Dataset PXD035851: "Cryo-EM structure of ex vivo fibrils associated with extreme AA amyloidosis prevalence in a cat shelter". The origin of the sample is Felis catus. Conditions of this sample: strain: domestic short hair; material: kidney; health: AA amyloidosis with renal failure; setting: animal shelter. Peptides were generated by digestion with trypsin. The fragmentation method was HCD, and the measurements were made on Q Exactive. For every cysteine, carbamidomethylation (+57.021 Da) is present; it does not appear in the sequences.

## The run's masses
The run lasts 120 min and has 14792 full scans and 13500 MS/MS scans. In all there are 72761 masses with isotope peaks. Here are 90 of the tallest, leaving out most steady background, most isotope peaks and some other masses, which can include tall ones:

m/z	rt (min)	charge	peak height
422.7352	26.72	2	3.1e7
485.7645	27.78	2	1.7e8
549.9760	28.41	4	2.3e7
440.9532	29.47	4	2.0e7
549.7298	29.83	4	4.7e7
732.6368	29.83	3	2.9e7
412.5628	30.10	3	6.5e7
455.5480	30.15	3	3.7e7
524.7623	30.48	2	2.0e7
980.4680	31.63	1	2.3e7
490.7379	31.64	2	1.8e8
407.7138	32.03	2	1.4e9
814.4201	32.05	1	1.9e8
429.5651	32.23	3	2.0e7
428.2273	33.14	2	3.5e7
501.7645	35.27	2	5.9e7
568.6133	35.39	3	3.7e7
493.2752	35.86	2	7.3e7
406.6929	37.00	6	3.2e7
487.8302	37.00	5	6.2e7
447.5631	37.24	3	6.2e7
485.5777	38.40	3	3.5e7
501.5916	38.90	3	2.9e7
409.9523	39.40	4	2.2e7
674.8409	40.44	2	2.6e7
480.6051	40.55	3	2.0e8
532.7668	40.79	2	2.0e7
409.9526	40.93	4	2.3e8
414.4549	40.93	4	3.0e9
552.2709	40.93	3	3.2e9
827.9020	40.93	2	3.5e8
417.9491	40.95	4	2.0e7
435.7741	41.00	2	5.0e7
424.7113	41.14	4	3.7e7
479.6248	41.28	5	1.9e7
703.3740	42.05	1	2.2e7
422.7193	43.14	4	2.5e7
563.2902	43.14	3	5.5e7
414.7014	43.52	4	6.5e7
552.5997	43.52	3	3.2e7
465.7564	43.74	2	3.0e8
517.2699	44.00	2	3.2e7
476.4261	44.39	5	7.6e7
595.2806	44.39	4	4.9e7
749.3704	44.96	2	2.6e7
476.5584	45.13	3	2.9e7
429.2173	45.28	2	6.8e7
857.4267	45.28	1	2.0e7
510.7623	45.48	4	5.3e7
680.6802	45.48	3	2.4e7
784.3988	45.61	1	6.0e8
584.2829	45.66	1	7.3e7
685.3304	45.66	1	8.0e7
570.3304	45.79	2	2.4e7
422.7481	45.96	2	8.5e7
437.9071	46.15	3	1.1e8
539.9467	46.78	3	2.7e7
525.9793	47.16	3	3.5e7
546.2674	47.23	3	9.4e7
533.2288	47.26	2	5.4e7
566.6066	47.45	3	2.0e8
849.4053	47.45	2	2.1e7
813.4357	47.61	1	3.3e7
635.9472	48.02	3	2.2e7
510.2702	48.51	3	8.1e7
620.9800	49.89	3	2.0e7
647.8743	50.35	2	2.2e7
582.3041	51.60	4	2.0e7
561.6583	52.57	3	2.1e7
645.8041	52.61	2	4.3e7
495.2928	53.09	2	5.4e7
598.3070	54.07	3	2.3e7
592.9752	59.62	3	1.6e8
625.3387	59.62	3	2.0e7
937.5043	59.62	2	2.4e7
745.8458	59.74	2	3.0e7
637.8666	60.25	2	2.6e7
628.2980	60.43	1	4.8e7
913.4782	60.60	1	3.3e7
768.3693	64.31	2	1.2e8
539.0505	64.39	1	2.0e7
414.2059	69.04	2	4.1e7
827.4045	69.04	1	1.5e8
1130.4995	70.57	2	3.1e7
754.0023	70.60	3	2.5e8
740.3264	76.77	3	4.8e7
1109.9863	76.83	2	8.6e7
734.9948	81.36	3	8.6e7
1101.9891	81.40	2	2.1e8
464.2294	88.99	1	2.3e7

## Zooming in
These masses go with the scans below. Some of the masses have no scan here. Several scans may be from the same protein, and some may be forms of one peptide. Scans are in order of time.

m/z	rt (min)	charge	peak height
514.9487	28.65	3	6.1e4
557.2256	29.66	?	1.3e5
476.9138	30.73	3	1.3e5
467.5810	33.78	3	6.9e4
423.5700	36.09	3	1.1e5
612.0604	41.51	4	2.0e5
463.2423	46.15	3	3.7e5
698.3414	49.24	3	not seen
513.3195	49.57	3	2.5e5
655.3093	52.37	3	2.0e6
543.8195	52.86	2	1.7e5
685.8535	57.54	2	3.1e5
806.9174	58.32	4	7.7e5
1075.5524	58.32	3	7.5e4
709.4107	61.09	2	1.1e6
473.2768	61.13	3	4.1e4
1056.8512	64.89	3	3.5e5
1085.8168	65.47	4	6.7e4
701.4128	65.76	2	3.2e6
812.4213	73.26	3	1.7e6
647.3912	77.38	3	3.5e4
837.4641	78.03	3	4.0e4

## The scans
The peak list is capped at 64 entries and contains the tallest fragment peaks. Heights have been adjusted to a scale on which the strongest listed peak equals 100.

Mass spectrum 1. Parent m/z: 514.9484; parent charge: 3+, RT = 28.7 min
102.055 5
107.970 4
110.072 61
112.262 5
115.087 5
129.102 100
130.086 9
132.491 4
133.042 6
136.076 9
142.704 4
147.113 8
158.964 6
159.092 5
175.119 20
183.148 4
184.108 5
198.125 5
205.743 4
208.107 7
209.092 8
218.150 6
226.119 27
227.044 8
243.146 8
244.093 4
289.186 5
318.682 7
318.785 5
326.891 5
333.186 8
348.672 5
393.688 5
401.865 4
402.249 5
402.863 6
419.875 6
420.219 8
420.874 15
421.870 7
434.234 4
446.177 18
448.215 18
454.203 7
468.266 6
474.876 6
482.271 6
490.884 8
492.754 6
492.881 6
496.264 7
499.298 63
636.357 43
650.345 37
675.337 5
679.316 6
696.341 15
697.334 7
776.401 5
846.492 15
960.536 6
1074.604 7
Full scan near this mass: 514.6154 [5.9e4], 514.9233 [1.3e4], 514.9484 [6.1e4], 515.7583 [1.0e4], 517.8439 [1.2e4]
Explained peaks:
imm. H: 110.072
y1: 175.119
b2-17: 226.119
b2: 243.146
y5(2+): 318.682
b6(2+): 348.672
y3: 402.249
int(NPQN): 454.203
y4-17: 482.271
y4: 499.298
y5: 636.357
y11(2+): 650.345
b6-17: 679.316
b6: 696.341
y7: 846.492
y8: 960.536
Best candidate: KNPQNNPIHPNLR with an M+1 precursor 0.99
From: Aminopeptidase N (ANPEP, P79171)

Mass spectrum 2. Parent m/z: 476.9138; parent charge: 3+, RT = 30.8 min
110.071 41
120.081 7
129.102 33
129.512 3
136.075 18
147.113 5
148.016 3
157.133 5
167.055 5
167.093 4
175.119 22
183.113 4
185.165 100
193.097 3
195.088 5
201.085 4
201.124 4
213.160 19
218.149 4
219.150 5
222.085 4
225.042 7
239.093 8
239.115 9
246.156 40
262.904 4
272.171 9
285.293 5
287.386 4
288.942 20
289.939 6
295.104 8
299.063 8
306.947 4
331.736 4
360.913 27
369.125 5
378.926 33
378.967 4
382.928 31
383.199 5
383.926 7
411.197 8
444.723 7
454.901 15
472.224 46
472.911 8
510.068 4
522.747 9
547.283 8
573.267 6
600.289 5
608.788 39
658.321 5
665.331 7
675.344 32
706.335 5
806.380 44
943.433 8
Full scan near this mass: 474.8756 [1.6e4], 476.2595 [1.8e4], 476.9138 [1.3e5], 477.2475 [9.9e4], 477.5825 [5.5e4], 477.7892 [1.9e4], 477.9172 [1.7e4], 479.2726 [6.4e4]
Explained peaks:
imm. H: 110.071
y1: 175.119
a2: 185.165
int(EA): 201.085
b2: 213.160
int(TH): 239.115
y2: 246.156
int(ATTH): 411.197
y8(2+): 472.224
y9(2+): 522.747
y5: 547.283
y10(2+): 573.267
y11(2+): 608.788
y6-17: 658.321
y12(2+): 665.331
y6: 675.344
y7: 806.380
y8: 943.433
Best candidate: VLATTHMQATEAR 0.99
From: Aminopeptidase N (ANPEP, P79171)

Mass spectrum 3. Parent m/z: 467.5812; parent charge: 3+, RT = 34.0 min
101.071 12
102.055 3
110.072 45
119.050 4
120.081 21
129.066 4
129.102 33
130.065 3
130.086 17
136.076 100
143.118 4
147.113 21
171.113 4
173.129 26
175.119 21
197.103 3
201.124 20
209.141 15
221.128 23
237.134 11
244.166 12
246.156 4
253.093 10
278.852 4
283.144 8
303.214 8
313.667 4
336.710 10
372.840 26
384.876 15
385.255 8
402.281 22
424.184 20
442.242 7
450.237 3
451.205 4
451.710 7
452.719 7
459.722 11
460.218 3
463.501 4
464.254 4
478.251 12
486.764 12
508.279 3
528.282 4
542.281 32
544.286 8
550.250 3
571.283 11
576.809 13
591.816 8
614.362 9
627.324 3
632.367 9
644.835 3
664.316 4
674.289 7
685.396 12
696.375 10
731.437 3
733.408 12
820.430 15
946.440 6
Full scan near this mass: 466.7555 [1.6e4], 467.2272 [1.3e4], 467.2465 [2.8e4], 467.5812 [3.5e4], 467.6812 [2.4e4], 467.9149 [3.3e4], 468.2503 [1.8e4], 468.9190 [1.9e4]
Explained peaks:
imm. H: 110.072
imm. F: 120.081
y1: 175.119
a2: 221.128
y2: 303.214
y6(2+): 336.710
y10(3+): 384.876
y3-17: 385.255
y3: 402.281
y9(2+): 508.279
y10(2+): 576.809
Best candidate: TFHDLDGNVVKR 0.99
From: Endoplasmic reticulum metallopeptidase 1 (ERMP1, A0ABI7WP20)

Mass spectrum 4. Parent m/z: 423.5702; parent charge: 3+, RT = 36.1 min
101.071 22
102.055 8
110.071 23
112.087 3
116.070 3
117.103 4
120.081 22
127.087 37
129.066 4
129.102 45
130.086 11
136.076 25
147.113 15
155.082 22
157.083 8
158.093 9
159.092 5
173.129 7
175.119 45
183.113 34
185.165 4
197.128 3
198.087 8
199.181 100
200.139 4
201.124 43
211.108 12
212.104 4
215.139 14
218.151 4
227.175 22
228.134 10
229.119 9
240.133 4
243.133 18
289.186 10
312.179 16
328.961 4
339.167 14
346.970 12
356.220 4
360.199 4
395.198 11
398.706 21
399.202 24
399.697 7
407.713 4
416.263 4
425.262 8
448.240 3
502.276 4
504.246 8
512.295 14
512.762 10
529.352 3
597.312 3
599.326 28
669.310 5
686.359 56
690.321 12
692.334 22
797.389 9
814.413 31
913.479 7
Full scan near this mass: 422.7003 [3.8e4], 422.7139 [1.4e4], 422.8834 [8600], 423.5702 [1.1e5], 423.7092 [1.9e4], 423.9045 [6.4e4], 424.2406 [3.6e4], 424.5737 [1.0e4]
Explained peaks:
imm. Q: 101.071
imm. E: 102.055
imm. H: 110.071
imm. R-17: 112.087
y1-17: 158.093
int(SL-28): 173.129
y1: 175.119
int(SL-18): 183.113
a2: 199.181
int(VQ-28): 200.139
int(SL): 201.124
int(EV-18): 211.108
int(IE-28): 215.139
b2: 227.175
int(VQ): 228.134
int(EV): 229.119
int(IE): 243.133
y2: 312.179
b3: 356.220
y7-18(2+): 398.706
y7-17(2+): 399.202
y7(2+): 407.713
y3: 425.262
y8-18(2+): 448.240
y4: 512.295
y9-18(2+): 512.762
y5: 599.326
y6: 686.359
y7-17: 797.389
y7: 814.413
y8: 913.479
Best candidate: LIEVQSSSLHR 0.99
From: Endoplasmic reticulum metallopeptidase 1 (ERMP1, A0ABI7WP20)

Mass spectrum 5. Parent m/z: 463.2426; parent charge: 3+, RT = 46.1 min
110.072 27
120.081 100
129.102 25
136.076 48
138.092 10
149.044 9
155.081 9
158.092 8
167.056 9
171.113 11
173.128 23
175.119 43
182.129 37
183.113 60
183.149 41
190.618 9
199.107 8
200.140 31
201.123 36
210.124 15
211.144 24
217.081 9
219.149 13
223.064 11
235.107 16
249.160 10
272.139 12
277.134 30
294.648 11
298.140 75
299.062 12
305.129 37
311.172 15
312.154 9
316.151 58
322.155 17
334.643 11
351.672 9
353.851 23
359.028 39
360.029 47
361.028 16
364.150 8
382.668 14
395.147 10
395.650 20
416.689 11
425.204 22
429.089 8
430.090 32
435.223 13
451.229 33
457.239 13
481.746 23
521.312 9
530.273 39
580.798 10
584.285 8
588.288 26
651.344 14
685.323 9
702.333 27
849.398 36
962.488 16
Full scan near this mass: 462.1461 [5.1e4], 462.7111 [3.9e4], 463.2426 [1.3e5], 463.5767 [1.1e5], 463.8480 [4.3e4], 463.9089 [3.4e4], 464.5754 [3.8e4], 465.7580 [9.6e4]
Explained peaks:
imm. H: 110.072
imm. F: 120.081
y1-17: 158.092
y1: 175.119
a2: 200.140
b2-18: 210.124
y4(2+): 294.648
b3-18: 311.172
b3-17: 312.154
y5(2+): 351.672
y8(3+): 353.851
y6-17(2+): 416.689
y6(2+): 425.204
y3: 451.229
parent-18(3+): 457.239
y7(2+): 481.746
b5-18: 521.312
y8(2+): 530.273
y9(2+): 580.798
y4: 588.288
y5: 702.333
y6: 849.398
y7: 962.488
Best candidate: QVTPLFNHFER 0.99
From: Aminopeptidase N (ANPEP, P79171)

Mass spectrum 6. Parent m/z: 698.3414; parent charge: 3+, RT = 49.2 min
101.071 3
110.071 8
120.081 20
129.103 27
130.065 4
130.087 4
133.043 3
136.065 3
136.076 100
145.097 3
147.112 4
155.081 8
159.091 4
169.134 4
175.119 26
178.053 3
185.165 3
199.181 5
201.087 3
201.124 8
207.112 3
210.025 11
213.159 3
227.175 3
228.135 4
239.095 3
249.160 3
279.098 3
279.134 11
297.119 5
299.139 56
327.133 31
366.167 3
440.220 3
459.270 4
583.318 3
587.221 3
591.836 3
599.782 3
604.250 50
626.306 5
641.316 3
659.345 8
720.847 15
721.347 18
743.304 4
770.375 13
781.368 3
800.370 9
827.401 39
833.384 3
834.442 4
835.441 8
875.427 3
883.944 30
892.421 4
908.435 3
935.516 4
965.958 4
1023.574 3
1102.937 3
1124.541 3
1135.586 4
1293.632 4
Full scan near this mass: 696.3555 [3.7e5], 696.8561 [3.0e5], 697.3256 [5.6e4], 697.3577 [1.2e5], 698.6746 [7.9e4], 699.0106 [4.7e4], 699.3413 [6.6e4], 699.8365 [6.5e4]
Explained peaks:
imm. C(cam): 133.043
imm. Y: 136.076
int(PG): 155.081
y1: 175.119
int(IN): 228.135
a2: 299.139
b2: 327.133
b3: 440.220
y5-17: 587.221
y5: 604.250
y12(2+): 720.847
y12(2+) iso1: 721.347
y13(2+): 770.375
y7: 800.370
y14(2+): 827.401
y15-17(2+): 875.427
y15(2+): 883.944
y10: 1124.541
b10: 1293.632
Best candidate: YYINVCRPLNPVPGCDR 0.99
From: Insulin like growth factor 2 receptor (IGF2R, A0ABI7ZK70)

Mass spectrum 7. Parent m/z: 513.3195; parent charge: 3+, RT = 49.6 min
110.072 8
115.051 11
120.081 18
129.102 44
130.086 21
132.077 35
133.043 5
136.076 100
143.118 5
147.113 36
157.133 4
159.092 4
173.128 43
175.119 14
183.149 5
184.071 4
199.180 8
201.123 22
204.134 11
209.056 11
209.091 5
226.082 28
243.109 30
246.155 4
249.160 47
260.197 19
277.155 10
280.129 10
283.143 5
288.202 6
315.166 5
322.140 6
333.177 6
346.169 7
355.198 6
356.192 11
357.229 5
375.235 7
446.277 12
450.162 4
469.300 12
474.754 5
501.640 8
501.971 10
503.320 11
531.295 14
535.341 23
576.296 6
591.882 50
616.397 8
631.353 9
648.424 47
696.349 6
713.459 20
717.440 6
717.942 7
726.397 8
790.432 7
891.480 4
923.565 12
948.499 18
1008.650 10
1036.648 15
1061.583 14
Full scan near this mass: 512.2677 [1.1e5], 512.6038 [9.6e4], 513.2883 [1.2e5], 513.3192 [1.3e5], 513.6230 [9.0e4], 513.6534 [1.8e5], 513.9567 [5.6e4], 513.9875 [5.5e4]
Explained peaks:
y1-18: 129.102
y1-17: 130.086
y1: 147.113
b2-17: 226.082
b2: 243.109
y2: 260.197
int(PLGS): 355.198
b3: 356.192
y7(2+): 357.229
y5: 503.320
y10(2+): 535.341
y11(2+): 591.882
y6: 616.397
y12(2+): 648.424
y7: 713.459
Best candidate: NQLITRVPLGSVIK 0.99
From: Amine oxidase (MAOB, A0ABI7VS46)
Likely co-fragmented peptide: LYSILGTTLKDEGK, 3+, precursor 513.29. Ions: y2 204.134, b2 277.155, y3 333.177, y5 576.296, y7 790.432, y8 891.480, y9 948.499, y10 1061.583

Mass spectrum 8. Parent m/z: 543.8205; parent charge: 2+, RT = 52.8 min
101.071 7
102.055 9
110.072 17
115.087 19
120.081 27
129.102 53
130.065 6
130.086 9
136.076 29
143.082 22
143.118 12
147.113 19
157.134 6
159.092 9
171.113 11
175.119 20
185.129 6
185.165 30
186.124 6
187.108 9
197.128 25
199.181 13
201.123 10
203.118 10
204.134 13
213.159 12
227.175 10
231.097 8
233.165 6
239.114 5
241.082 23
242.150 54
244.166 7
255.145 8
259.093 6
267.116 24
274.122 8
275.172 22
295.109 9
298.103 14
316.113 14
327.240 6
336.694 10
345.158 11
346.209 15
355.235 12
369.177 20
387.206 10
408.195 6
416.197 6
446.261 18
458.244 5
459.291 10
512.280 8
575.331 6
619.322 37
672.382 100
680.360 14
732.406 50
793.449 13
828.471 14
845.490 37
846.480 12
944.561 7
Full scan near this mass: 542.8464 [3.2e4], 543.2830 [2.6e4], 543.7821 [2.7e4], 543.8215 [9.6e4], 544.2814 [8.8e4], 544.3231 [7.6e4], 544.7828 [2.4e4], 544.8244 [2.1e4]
Explained peaks:
a2: 115.087
y1-18: 129.102
y1-17: 130.086
b2: 143.082
y1: 147.113
y2-18: 186.124
y2-17: 187.108
y2: 204.134
b3: 242.150
y3: 275.172
a4: 327.240
int(CLA): 345.158
y4: 346.209
b4: 355.235
int(LLC): 387.206
int(CLAA): 416.197
int(LCLA): 458.244
y5: 459.291
y6: 619.322
y7: 732.406
y8-17: 828.471
y8: 845.490
y9: 944.561
Best candidate: AAVLLCLAAGK 0.99
From: Trans-1,2-dihydrobenzene-1,2-diol dehydrogenase (BAX, A0ABI7Y9R1)

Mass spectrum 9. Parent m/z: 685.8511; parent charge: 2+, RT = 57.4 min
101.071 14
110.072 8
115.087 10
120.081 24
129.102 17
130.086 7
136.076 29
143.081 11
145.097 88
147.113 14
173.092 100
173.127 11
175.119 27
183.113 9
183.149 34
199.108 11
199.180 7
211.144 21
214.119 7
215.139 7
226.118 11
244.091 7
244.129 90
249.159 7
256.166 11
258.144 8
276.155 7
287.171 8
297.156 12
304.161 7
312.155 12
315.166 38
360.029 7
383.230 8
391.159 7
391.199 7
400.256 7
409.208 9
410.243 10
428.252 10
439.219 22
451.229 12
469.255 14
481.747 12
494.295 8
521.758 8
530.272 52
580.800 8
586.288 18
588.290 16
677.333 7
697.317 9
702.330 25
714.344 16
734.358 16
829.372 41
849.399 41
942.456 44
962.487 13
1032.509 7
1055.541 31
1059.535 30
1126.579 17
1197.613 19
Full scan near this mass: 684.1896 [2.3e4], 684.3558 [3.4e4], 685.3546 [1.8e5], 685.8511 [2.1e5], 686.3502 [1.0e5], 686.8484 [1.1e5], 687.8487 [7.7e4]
Relative to scan 5, the neutral mass is about 17.02 Da lighter. The peaks in common include scan 5's y3, y4, y5, y6, y7, y7(2+), y8(2+) and y9(2+).
Explained peaks:
imm. Q: 101.071
imm. H: 110.072
imm. F: 120.081
y1: 175.119
a2: 183.113
y2: 304.161
b3: 312.155
b4-18: 391.199
b4: 409.208
y3: 451.229
y7(2+): 481.747
y8-17(2+): 521.758
y8(2+): 530.272
y9(2+): 580.800
y4: 588.290
parent-17(2+): 677.333
y5: 702.330
y6: 849.399
y7: 962.487
y8: 1059.535
Best candidate: (-17.03)-QVTPLFNHFER 0.90
From: Aminopeptidase N (ANPEP, P79171)

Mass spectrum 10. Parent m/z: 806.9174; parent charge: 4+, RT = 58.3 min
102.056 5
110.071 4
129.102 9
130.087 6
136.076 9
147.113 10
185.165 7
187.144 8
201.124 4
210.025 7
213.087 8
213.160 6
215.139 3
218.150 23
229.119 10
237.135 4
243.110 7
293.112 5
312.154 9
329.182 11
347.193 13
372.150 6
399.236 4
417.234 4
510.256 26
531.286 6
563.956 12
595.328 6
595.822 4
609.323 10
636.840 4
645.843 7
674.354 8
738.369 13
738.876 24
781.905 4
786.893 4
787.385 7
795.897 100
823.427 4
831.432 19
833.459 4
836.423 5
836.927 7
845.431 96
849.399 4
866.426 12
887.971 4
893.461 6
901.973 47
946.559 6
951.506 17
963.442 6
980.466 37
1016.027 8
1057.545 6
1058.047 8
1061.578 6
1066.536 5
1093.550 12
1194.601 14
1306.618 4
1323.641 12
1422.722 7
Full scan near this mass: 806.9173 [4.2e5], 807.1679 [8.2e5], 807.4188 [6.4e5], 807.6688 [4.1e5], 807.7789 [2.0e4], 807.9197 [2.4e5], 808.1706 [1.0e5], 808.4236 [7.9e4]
Explained peaks:
imm. E: 102.056
imm. H: 110.071
y1-18: 129.102
y1-17: 130.087
imm. Y: 136.076
y1: 147.113
int(VL-28): 185.165
y2-17: 201.124
int(VL): 213.160
a2: 215.139
y2: 218.150
int(ID): 229.119
int(NQ): 243.110
int(YE): 293.112
y3-18: 329.182
y3: 347.193
int(NQE): 372.150
b3: 399.236
b7(2+): 417.234
y4: 510.256
b9(2+): 531.286
b15(3+): 563.956
y5: 609.323
b11-18(2+): 636.840
b11(2+): 645.843
b12(2+): 674.354
y6: 738.369
b13(2+): 738.876
b14-18(2+): 786.893
b14-17(2+): 787.385
b14(2+): 795.897
b7: 833.459
b15-18(2+): 836.423
b15-18(2+) iso1: 836.927
b15(2+): 845.431
y7-17: 849.399
y7: 866.426
b16-17(2+): 893.461
b16(2+): 901.973
b17(2+): 951.506
y8-17: 963.442
y8: 980.466
b18(2+): 1016.027
b19-18(2+): 1057.545
b19-17(2+): 1058.047
b9: 1061.578
y9: 1093.550
y10: 1194.601
y11-17: 1306.618
y11: 1323.641
y12: 1422.722
Best candidate: LERPVTHIDQTGENVLVETLNQEVYEAK 0.99
From: Amine oxidase (MAOB, A0ABI7VS46)

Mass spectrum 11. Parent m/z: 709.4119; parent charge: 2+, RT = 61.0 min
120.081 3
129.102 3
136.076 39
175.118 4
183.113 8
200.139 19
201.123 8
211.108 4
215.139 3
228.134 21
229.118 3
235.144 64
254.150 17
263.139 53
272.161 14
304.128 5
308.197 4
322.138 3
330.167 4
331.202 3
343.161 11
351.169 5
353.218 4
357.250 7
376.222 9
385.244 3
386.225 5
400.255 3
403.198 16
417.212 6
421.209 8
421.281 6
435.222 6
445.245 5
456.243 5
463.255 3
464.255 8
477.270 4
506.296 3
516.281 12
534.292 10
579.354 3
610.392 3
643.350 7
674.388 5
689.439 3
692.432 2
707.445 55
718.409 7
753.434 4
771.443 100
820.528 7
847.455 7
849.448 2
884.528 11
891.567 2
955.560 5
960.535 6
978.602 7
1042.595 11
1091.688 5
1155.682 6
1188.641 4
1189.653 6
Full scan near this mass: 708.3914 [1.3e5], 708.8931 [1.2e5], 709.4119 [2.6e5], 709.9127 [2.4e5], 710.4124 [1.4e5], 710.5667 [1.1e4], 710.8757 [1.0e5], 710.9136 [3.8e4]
Explained peaks:
y1-18: 129.102
imm. Y: 136.076
int(IS-18): 183.113
int(IS): 201.123
a2: 235.144
int(ISA-18): 254.150
b2: 263.139
int(ISA): 272.161
int(IPP): 308.197
y3: 351.169
b3: 376.222
int(ISAI): 385.244
y7(2+): 386.225
y4-64: 400.255
int(IPPI): 421.281
b4-18: 445.245
b4: 463.255
y4: 464.255
a5: 506.296
b5-18: 516.281
b5: 534.292
y6-64: 610.392
y6: 674.388
y7-64: 707.445
y7: 771.443
y8-64: 820.528
y8: 884.528
y9-64: 891.567
y9: 955.560
y10-64: 978.602
y10: 1042.595
y11-64: 1091.688
y11: 1155.682
Best candidate: YVISAIPPILGM(+15.99)K 0.99
From: Amine oxidase (MAOB, A0ABI7VS46)

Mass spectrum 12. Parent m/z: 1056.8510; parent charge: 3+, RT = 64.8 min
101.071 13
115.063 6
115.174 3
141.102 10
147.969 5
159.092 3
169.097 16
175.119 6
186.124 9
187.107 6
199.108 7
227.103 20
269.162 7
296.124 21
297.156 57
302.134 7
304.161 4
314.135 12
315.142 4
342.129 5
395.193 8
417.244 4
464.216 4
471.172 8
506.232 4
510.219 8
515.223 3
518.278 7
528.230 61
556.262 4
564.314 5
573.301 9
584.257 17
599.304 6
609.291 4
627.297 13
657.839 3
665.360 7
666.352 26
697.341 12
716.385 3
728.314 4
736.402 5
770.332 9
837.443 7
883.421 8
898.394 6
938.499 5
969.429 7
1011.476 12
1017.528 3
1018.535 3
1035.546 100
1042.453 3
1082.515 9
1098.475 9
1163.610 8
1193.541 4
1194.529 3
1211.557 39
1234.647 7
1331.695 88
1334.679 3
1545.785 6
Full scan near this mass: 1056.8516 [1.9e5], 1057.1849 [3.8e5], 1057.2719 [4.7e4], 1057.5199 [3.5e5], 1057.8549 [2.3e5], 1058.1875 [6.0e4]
Explained peaks:
imm. Q: 101.071
int(PA-28): 141.102
imm. W: 159.092
int(PA): 169.097
y1: 175.119
int(SV): 187.107
int(PT): 199.108
int(PE): 227.103
int(PES-18): 296.124
int(PAQ): 297.156
int(SVD): 302.134
y2: 304.161
int(PES): 314.135
int(PED): 342.129
y3: 417.244
int(PEDE): 471.172
int(WQAE): 515.223
y9(2+): 518.278
int(PESVD): 528.230
a5: 556.262
y4: 564.314
y10-18(2+): 573.301
b5: 584.257
int(PESVDV): 627.297
y12-17(2+): 657.839
y5: 665.360
y12(2+): 666.352
b6: 697.341
y6: 736.402
int(PEDEIW): 770.332
y7: 837.443
b7: 883.421
y8: 938.499
b8: 1011.476
y9-18: 1017.528
y9-18 iso1: 1018.535
y9: 1035.546
b9: 1082.515
y10: 1163.610
b10-18: 1193.541
b10-17: 1194.529
b10: 1211.557
y11: 1234.647
y12: 1331.695
y14: 1545.785
Best candidate: IPEDEIWQAEPESVDVPAQPTTATFLER 0.99
From: Amine oxidase (MAOB, A0ABI7VS46)

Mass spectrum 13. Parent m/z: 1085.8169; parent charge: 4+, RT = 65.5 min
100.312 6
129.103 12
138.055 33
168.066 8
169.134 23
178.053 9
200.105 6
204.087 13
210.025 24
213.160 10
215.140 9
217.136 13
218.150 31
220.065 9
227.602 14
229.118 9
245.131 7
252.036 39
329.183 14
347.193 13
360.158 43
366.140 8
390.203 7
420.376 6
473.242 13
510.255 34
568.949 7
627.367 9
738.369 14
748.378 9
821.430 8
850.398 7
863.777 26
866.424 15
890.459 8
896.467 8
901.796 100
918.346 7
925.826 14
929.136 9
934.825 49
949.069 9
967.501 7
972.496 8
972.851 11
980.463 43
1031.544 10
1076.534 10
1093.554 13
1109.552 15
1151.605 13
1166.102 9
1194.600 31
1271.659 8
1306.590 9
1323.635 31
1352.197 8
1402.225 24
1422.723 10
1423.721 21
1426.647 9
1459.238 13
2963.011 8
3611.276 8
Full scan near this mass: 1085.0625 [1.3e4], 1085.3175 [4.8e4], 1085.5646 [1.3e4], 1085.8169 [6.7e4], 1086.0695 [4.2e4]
Explained peaks:
y1-18: 129.103
int(VL): 213.160
int(TL): 215.140
a2: 217.136
y2: 218.150
int(DL): 229.118
b2: 245.131
y3-18: 329.183
y3: 347.193
b3: 360.158
b4: 473.242
y4: 510.255
y6: 738.369
b23(3+): 863.777
y7: 866.424
b24(3+): 901.796
b25(3+): 934.825
b9-18: 967.501
y8: 980.463
y9-17: 1076.534
y9: 1093.554
b20(2+): 1151.605
y10: 1194.600
y11: 1323.635
b24(2+): 1352.197
y12: 1422.723
y12 iso1: 1423.721
Best candidate: IMDLLGDQVKLERPVTHIDQTGENVLVETLNQEVYEAK with an M+3 precursor 0.90
From: Amine oxidase (MAOB, A0ABI7VS46)

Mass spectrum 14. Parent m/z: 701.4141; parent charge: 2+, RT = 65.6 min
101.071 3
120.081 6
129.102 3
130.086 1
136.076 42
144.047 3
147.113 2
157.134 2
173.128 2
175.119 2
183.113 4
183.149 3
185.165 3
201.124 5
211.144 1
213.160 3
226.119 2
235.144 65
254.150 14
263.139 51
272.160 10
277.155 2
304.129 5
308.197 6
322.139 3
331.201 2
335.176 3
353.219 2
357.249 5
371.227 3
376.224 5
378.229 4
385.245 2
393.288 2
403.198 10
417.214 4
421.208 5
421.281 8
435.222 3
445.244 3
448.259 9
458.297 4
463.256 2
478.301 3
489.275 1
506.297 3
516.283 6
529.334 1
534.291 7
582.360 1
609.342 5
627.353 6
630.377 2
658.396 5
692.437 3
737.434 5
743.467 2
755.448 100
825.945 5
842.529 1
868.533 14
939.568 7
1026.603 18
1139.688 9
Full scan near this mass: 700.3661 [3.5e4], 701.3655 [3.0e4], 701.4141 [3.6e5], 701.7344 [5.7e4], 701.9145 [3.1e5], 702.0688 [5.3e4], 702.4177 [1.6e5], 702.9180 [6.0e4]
Against scan 11, the neutral mass is about 16.00 Da lighter. Shared peaks include scan 11's b2, b3, b4 and b5. Moved by the same mass, divided by the ion's charge: scan 11's y3 to 335.176, y4 to 448.259, y6 to 658.396, y7 to 755.448, y7(2+) to 378.229.
Explained peaks:
y1-18: 129.102
y1-17: 130.086
imm. Y: 136.076
y1: 147.113
int(IS-28): 173.128
int(IS-18): 183.113
int(IP-28): 183.149
int(VI-28): 185.165
int(IS): 201.124
int(IP): 211.144
int(VI): 213.160
a2: 235.144
int(ISA-18): 254.150
b2: 263.139
int(ISA): 272.160
int(IPP): 308.197
y3: 335.176
int(VISA): 371.227
b3: 376.224
y7(2+): 378.229
int(ISAI): 385.245
int(IPPI): 421.281
b4-18: 445.244
y4: 448.259
b4: 463.256
int(PPILG): 478.301
a5: 506.297
b5-18: 516.283
b5: 534.291
int(PPILGM): 609.342
y6: 658.396
y7: 755.448
y8: 868.533
y9: 939.568
y10: 1026.603
y11: 1139.688
Best candidate: YVISAIPPILGMK 0.99
From: Amine oxidase (MAOB, A0ABI7VS46)

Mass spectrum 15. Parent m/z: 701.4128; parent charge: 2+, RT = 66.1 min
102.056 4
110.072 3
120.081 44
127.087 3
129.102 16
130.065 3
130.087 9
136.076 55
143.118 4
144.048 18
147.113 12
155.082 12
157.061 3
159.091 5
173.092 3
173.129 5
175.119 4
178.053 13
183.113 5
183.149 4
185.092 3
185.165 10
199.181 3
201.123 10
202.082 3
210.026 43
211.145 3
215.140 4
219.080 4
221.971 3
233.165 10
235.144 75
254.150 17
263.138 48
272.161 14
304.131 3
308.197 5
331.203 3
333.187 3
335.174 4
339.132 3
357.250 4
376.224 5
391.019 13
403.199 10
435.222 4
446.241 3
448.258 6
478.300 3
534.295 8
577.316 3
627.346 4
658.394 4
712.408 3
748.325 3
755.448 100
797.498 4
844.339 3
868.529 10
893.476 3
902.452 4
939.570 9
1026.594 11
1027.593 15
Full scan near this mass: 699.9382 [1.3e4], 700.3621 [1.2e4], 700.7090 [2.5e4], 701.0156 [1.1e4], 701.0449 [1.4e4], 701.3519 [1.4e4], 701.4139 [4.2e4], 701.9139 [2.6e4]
The same precursor as scan 14. Recurring here: that scan's y1, y3, y4, y6, y7, y8, y9 and y10.
Explained peaks:
y1-18: 129.102
y1-17: 130.087
imm. Y: 136.076
y1: 147.113
int(IS-28): 173.129
int(IS-18): 183.113
int(IP-28): 183.149
int(IS): 201.123
int(IP): 211.145
a2: 235.144
int(ISA-18): 254.150
b2: 263.138
int(ISA): 272.161
int(IPP): 308.197
y3: 335.174
b3: 376.224
y4: 448.258
int(PPILG): 478.300
b5: 534.295
y6: 658.394
y7: 755.448
y8: 868.529
y9: 939.570
y10: 1026.594
Best candidate: YVISAIPPILGMK 0.99
From: Amine oxidase (MAOB, A0ABI7VS46)

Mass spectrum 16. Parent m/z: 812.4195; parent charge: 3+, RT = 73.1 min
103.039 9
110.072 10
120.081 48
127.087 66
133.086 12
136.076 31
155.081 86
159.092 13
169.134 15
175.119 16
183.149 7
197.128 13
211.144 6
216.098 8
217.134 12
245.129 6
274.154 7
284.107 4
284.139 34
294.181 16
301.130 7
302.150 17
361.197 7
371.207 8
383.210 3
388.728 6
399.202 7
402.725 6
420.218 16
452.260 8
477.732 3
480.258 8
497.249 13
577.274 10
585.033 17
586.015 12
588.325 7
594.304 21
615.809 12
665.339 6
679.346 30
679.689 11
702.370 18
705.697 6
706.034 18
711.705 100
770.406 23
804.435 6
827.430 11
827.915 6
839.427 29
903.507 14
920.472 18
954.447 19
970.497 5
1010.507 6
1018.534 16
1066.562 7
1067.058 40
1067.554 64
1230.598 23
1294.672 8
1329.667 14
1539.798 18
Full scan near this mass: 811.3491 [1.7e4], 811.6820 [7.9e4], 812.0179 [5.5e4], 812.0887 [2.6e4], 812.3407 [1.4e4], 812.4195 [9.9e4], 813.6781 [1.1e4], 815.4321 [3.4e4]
Explained peaks:
imm. H: 110.072
imm. F: 120.081
a2: 127.087
imm. Y: 136.076
b2: 155.081
imm. W: 159.092
int(PV-28): 169.134
y1: 175.119
int(PI-28): 183.149
int(PV): 197.128
int(PI): 211.144
int(PF-28): 217.134
int(PF): 245.129
a3: 274.154
b3-18: 284.139
int(PPV): 294.181
int(WN): 301.130
b3: 302.150
y2: 361.197
a4: 371.207
int(PVW): 383.210
b4: 399.202
y6(2+): 420.218
y7(2+): 477.732
int(PPVW): 480.258
int(PVWN): 497.249
y4: 588.325
int(PPVWN): 594.304
y9(2+): 615.809
y10(2+): 665.339
y5: 702.370
y17(3+): 711.705
y12(2+): 770.406
y13(2+): 827.430
y6: 839.427
y14(2+): 920.472
y7: 954.447
y16(2+): 1018.534
y17(2+): 1067.058
y8: 1067.554
y9: 1230.598
y10: 1329.667
y12: 1539.798
Best candidate: GPFPPVWNPIVYLDHNNLWR with an M+1 precursor 0.99
From: Amine oxidase (MAOB, A0ABI7VS46)

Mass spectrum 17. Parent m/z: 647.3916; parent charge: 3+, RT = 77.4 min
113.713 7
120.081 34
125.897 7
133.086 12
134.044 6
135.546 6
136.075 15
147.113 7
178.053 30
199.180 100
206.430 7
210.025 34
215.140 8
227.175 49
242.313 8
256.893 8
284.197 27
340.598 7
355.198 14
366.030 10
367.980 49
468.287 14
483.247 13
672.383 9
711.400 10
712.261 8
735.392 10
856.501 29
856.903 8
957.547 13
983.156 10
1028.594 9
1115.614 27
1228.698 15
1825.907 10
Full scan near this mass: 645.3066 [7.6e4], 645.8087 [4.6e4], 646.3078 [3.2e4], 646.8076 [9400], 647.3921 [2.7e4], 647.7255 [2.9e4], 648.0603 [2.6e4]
Explained peaks:
imm. F: 120.081
y1: 147.113
a2: 199.180
int(LT): 215.140
b2: 227.175
b3: 284.197
y4: 468.287
y6: 672.383
y8: 856.501
y9: 957.547
y10: 1028.594
y11: 1115.614
y12: 1228.698
Best candidate: LLGLTTILSATALGFLAHK 0.99
From: Amine oxidase (MAOB, A0ABI7VS46)

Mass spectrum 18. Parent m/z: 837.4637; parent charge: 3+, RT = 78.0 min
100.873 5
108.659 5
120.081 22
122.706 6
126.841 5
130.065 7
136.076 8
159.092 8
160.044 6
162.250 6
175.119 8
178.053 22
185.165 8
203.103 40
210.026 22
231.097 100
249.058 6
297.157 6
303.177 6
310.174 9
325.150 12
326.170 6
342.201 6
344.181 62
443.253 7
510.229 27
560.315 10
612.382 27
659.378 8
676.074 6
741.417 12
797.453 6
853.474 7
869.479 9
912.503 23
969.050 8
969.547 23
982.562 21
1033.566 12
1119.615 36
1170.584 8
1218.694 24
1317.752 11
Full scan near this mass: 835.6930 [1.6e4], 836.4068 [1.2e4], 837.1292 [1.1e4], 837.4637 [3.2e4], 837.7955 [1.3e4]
Explained peaks:
imm. Y: 136.076
y1: 175.119
a2: 203.103
b2: 231.097
y3: 303.177
b3-18: 326.170
int(ELV): 342.201
b3: 344.181
b4: 443.253
y10(2+): 560.315
y6: 612.382
y12(2+): 659.378
y7: 741.417
y14(2+): 797.453
y15-17(2+): 853.474
y8: 869.479
y16(2+): 912.503
y17(2+): 969.050
y17(2+) iso1: 969.547
y9: 982.562
y18(2+): 1033.566
y10: 1119.615
y11: 1218.694
y12: 1317.752
Best candidate: TELVELTEYLVVHLQEPLVAGR with an M+2 precursor 0.99
From: Aminopeptidase N (ANPEP, P79171)

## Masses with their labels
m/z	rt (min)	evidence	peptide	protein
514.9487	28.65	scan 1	KNPQNNPIHPNLR with an M+1 precursor	ANPEP
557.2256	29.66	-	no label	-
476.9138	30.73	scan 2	VLATTHMQATEAR	ANPEP
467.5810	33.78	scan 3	TFHDLDGNVVKR	ERMP1
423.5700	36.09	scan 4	LIEVQSSSLHR	ERMP1
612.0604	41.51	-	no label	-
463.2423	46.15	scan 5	QVTPLFNHFER	ANPEP
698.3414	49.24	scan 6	YYINVCRPLNPVPGCDR	IGF2R
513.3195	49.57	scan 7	NQLITRVPLGSVIK	MAOB
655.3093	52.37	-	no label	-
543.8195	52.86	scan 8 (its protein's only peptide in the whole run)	AAVLLCLAAGK	BAX (rests on one peptide)
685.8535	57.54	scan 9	(-17.03)-QVTPLFNHFER	ANPEP
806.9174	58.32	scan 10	LERPVTHIDQTGENVLVETLNQEVYEAK	MAOB
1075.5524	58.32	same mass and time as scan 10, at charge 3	LERPVTHIDQTGENVLVETLNQEVYEAK	MAOB
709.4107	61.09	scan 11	YVISAIPPILGM(+15.99)K	MAOB
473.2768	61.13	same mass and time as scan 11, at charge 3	YVISAIPPILGM(+15.99)K	MAOB
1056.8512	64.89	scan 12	IPEDEIWQAEPESVDVPAQPTTATFLER	MAOB
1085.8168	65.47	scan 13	IMDLLGDQVKLERPVTHIDQTGENVLVETLNQEVYEAK with an M+3 precursor	MAOB
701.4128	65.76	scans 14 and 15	YVISAIPPILGMK	MAOB
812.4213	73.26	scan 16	GPFPPVWNPIVYLDHNNLWR with an M+1 precursor	MAOB
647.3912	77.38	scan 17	LLGLTTILSATALGFLAHK	MAOB
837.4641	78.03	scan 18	TELVELTEYLVVHLQEPLVAGR with an M+2 precursor	ANPEP

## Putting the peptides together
- Scans 1, 2, 5, 9 and 18: 4 peptides of Aminopeptidase N (ANPEP, P79171). These scans cover residues 152-173, 205-217, 726-736 and 782-794 of its 967 residues.
- Scans 3 and 4: 2 peptides of Endoplasmic reticulum metallopeptidase 1 (ERMP1, A0ABI7WP20). These scans cover residues 146-156 and 700-711 of its 910 residues.
- Scans 7, 10, 11, 12, 13, 14, 15, 16 and 17: 7 peptides of Amine oxidase (MAOB, A0ABI7VS46). These scans cover residues 103-122, 223-273, 285-298, 459-486 and 497-515 of its 522 residues.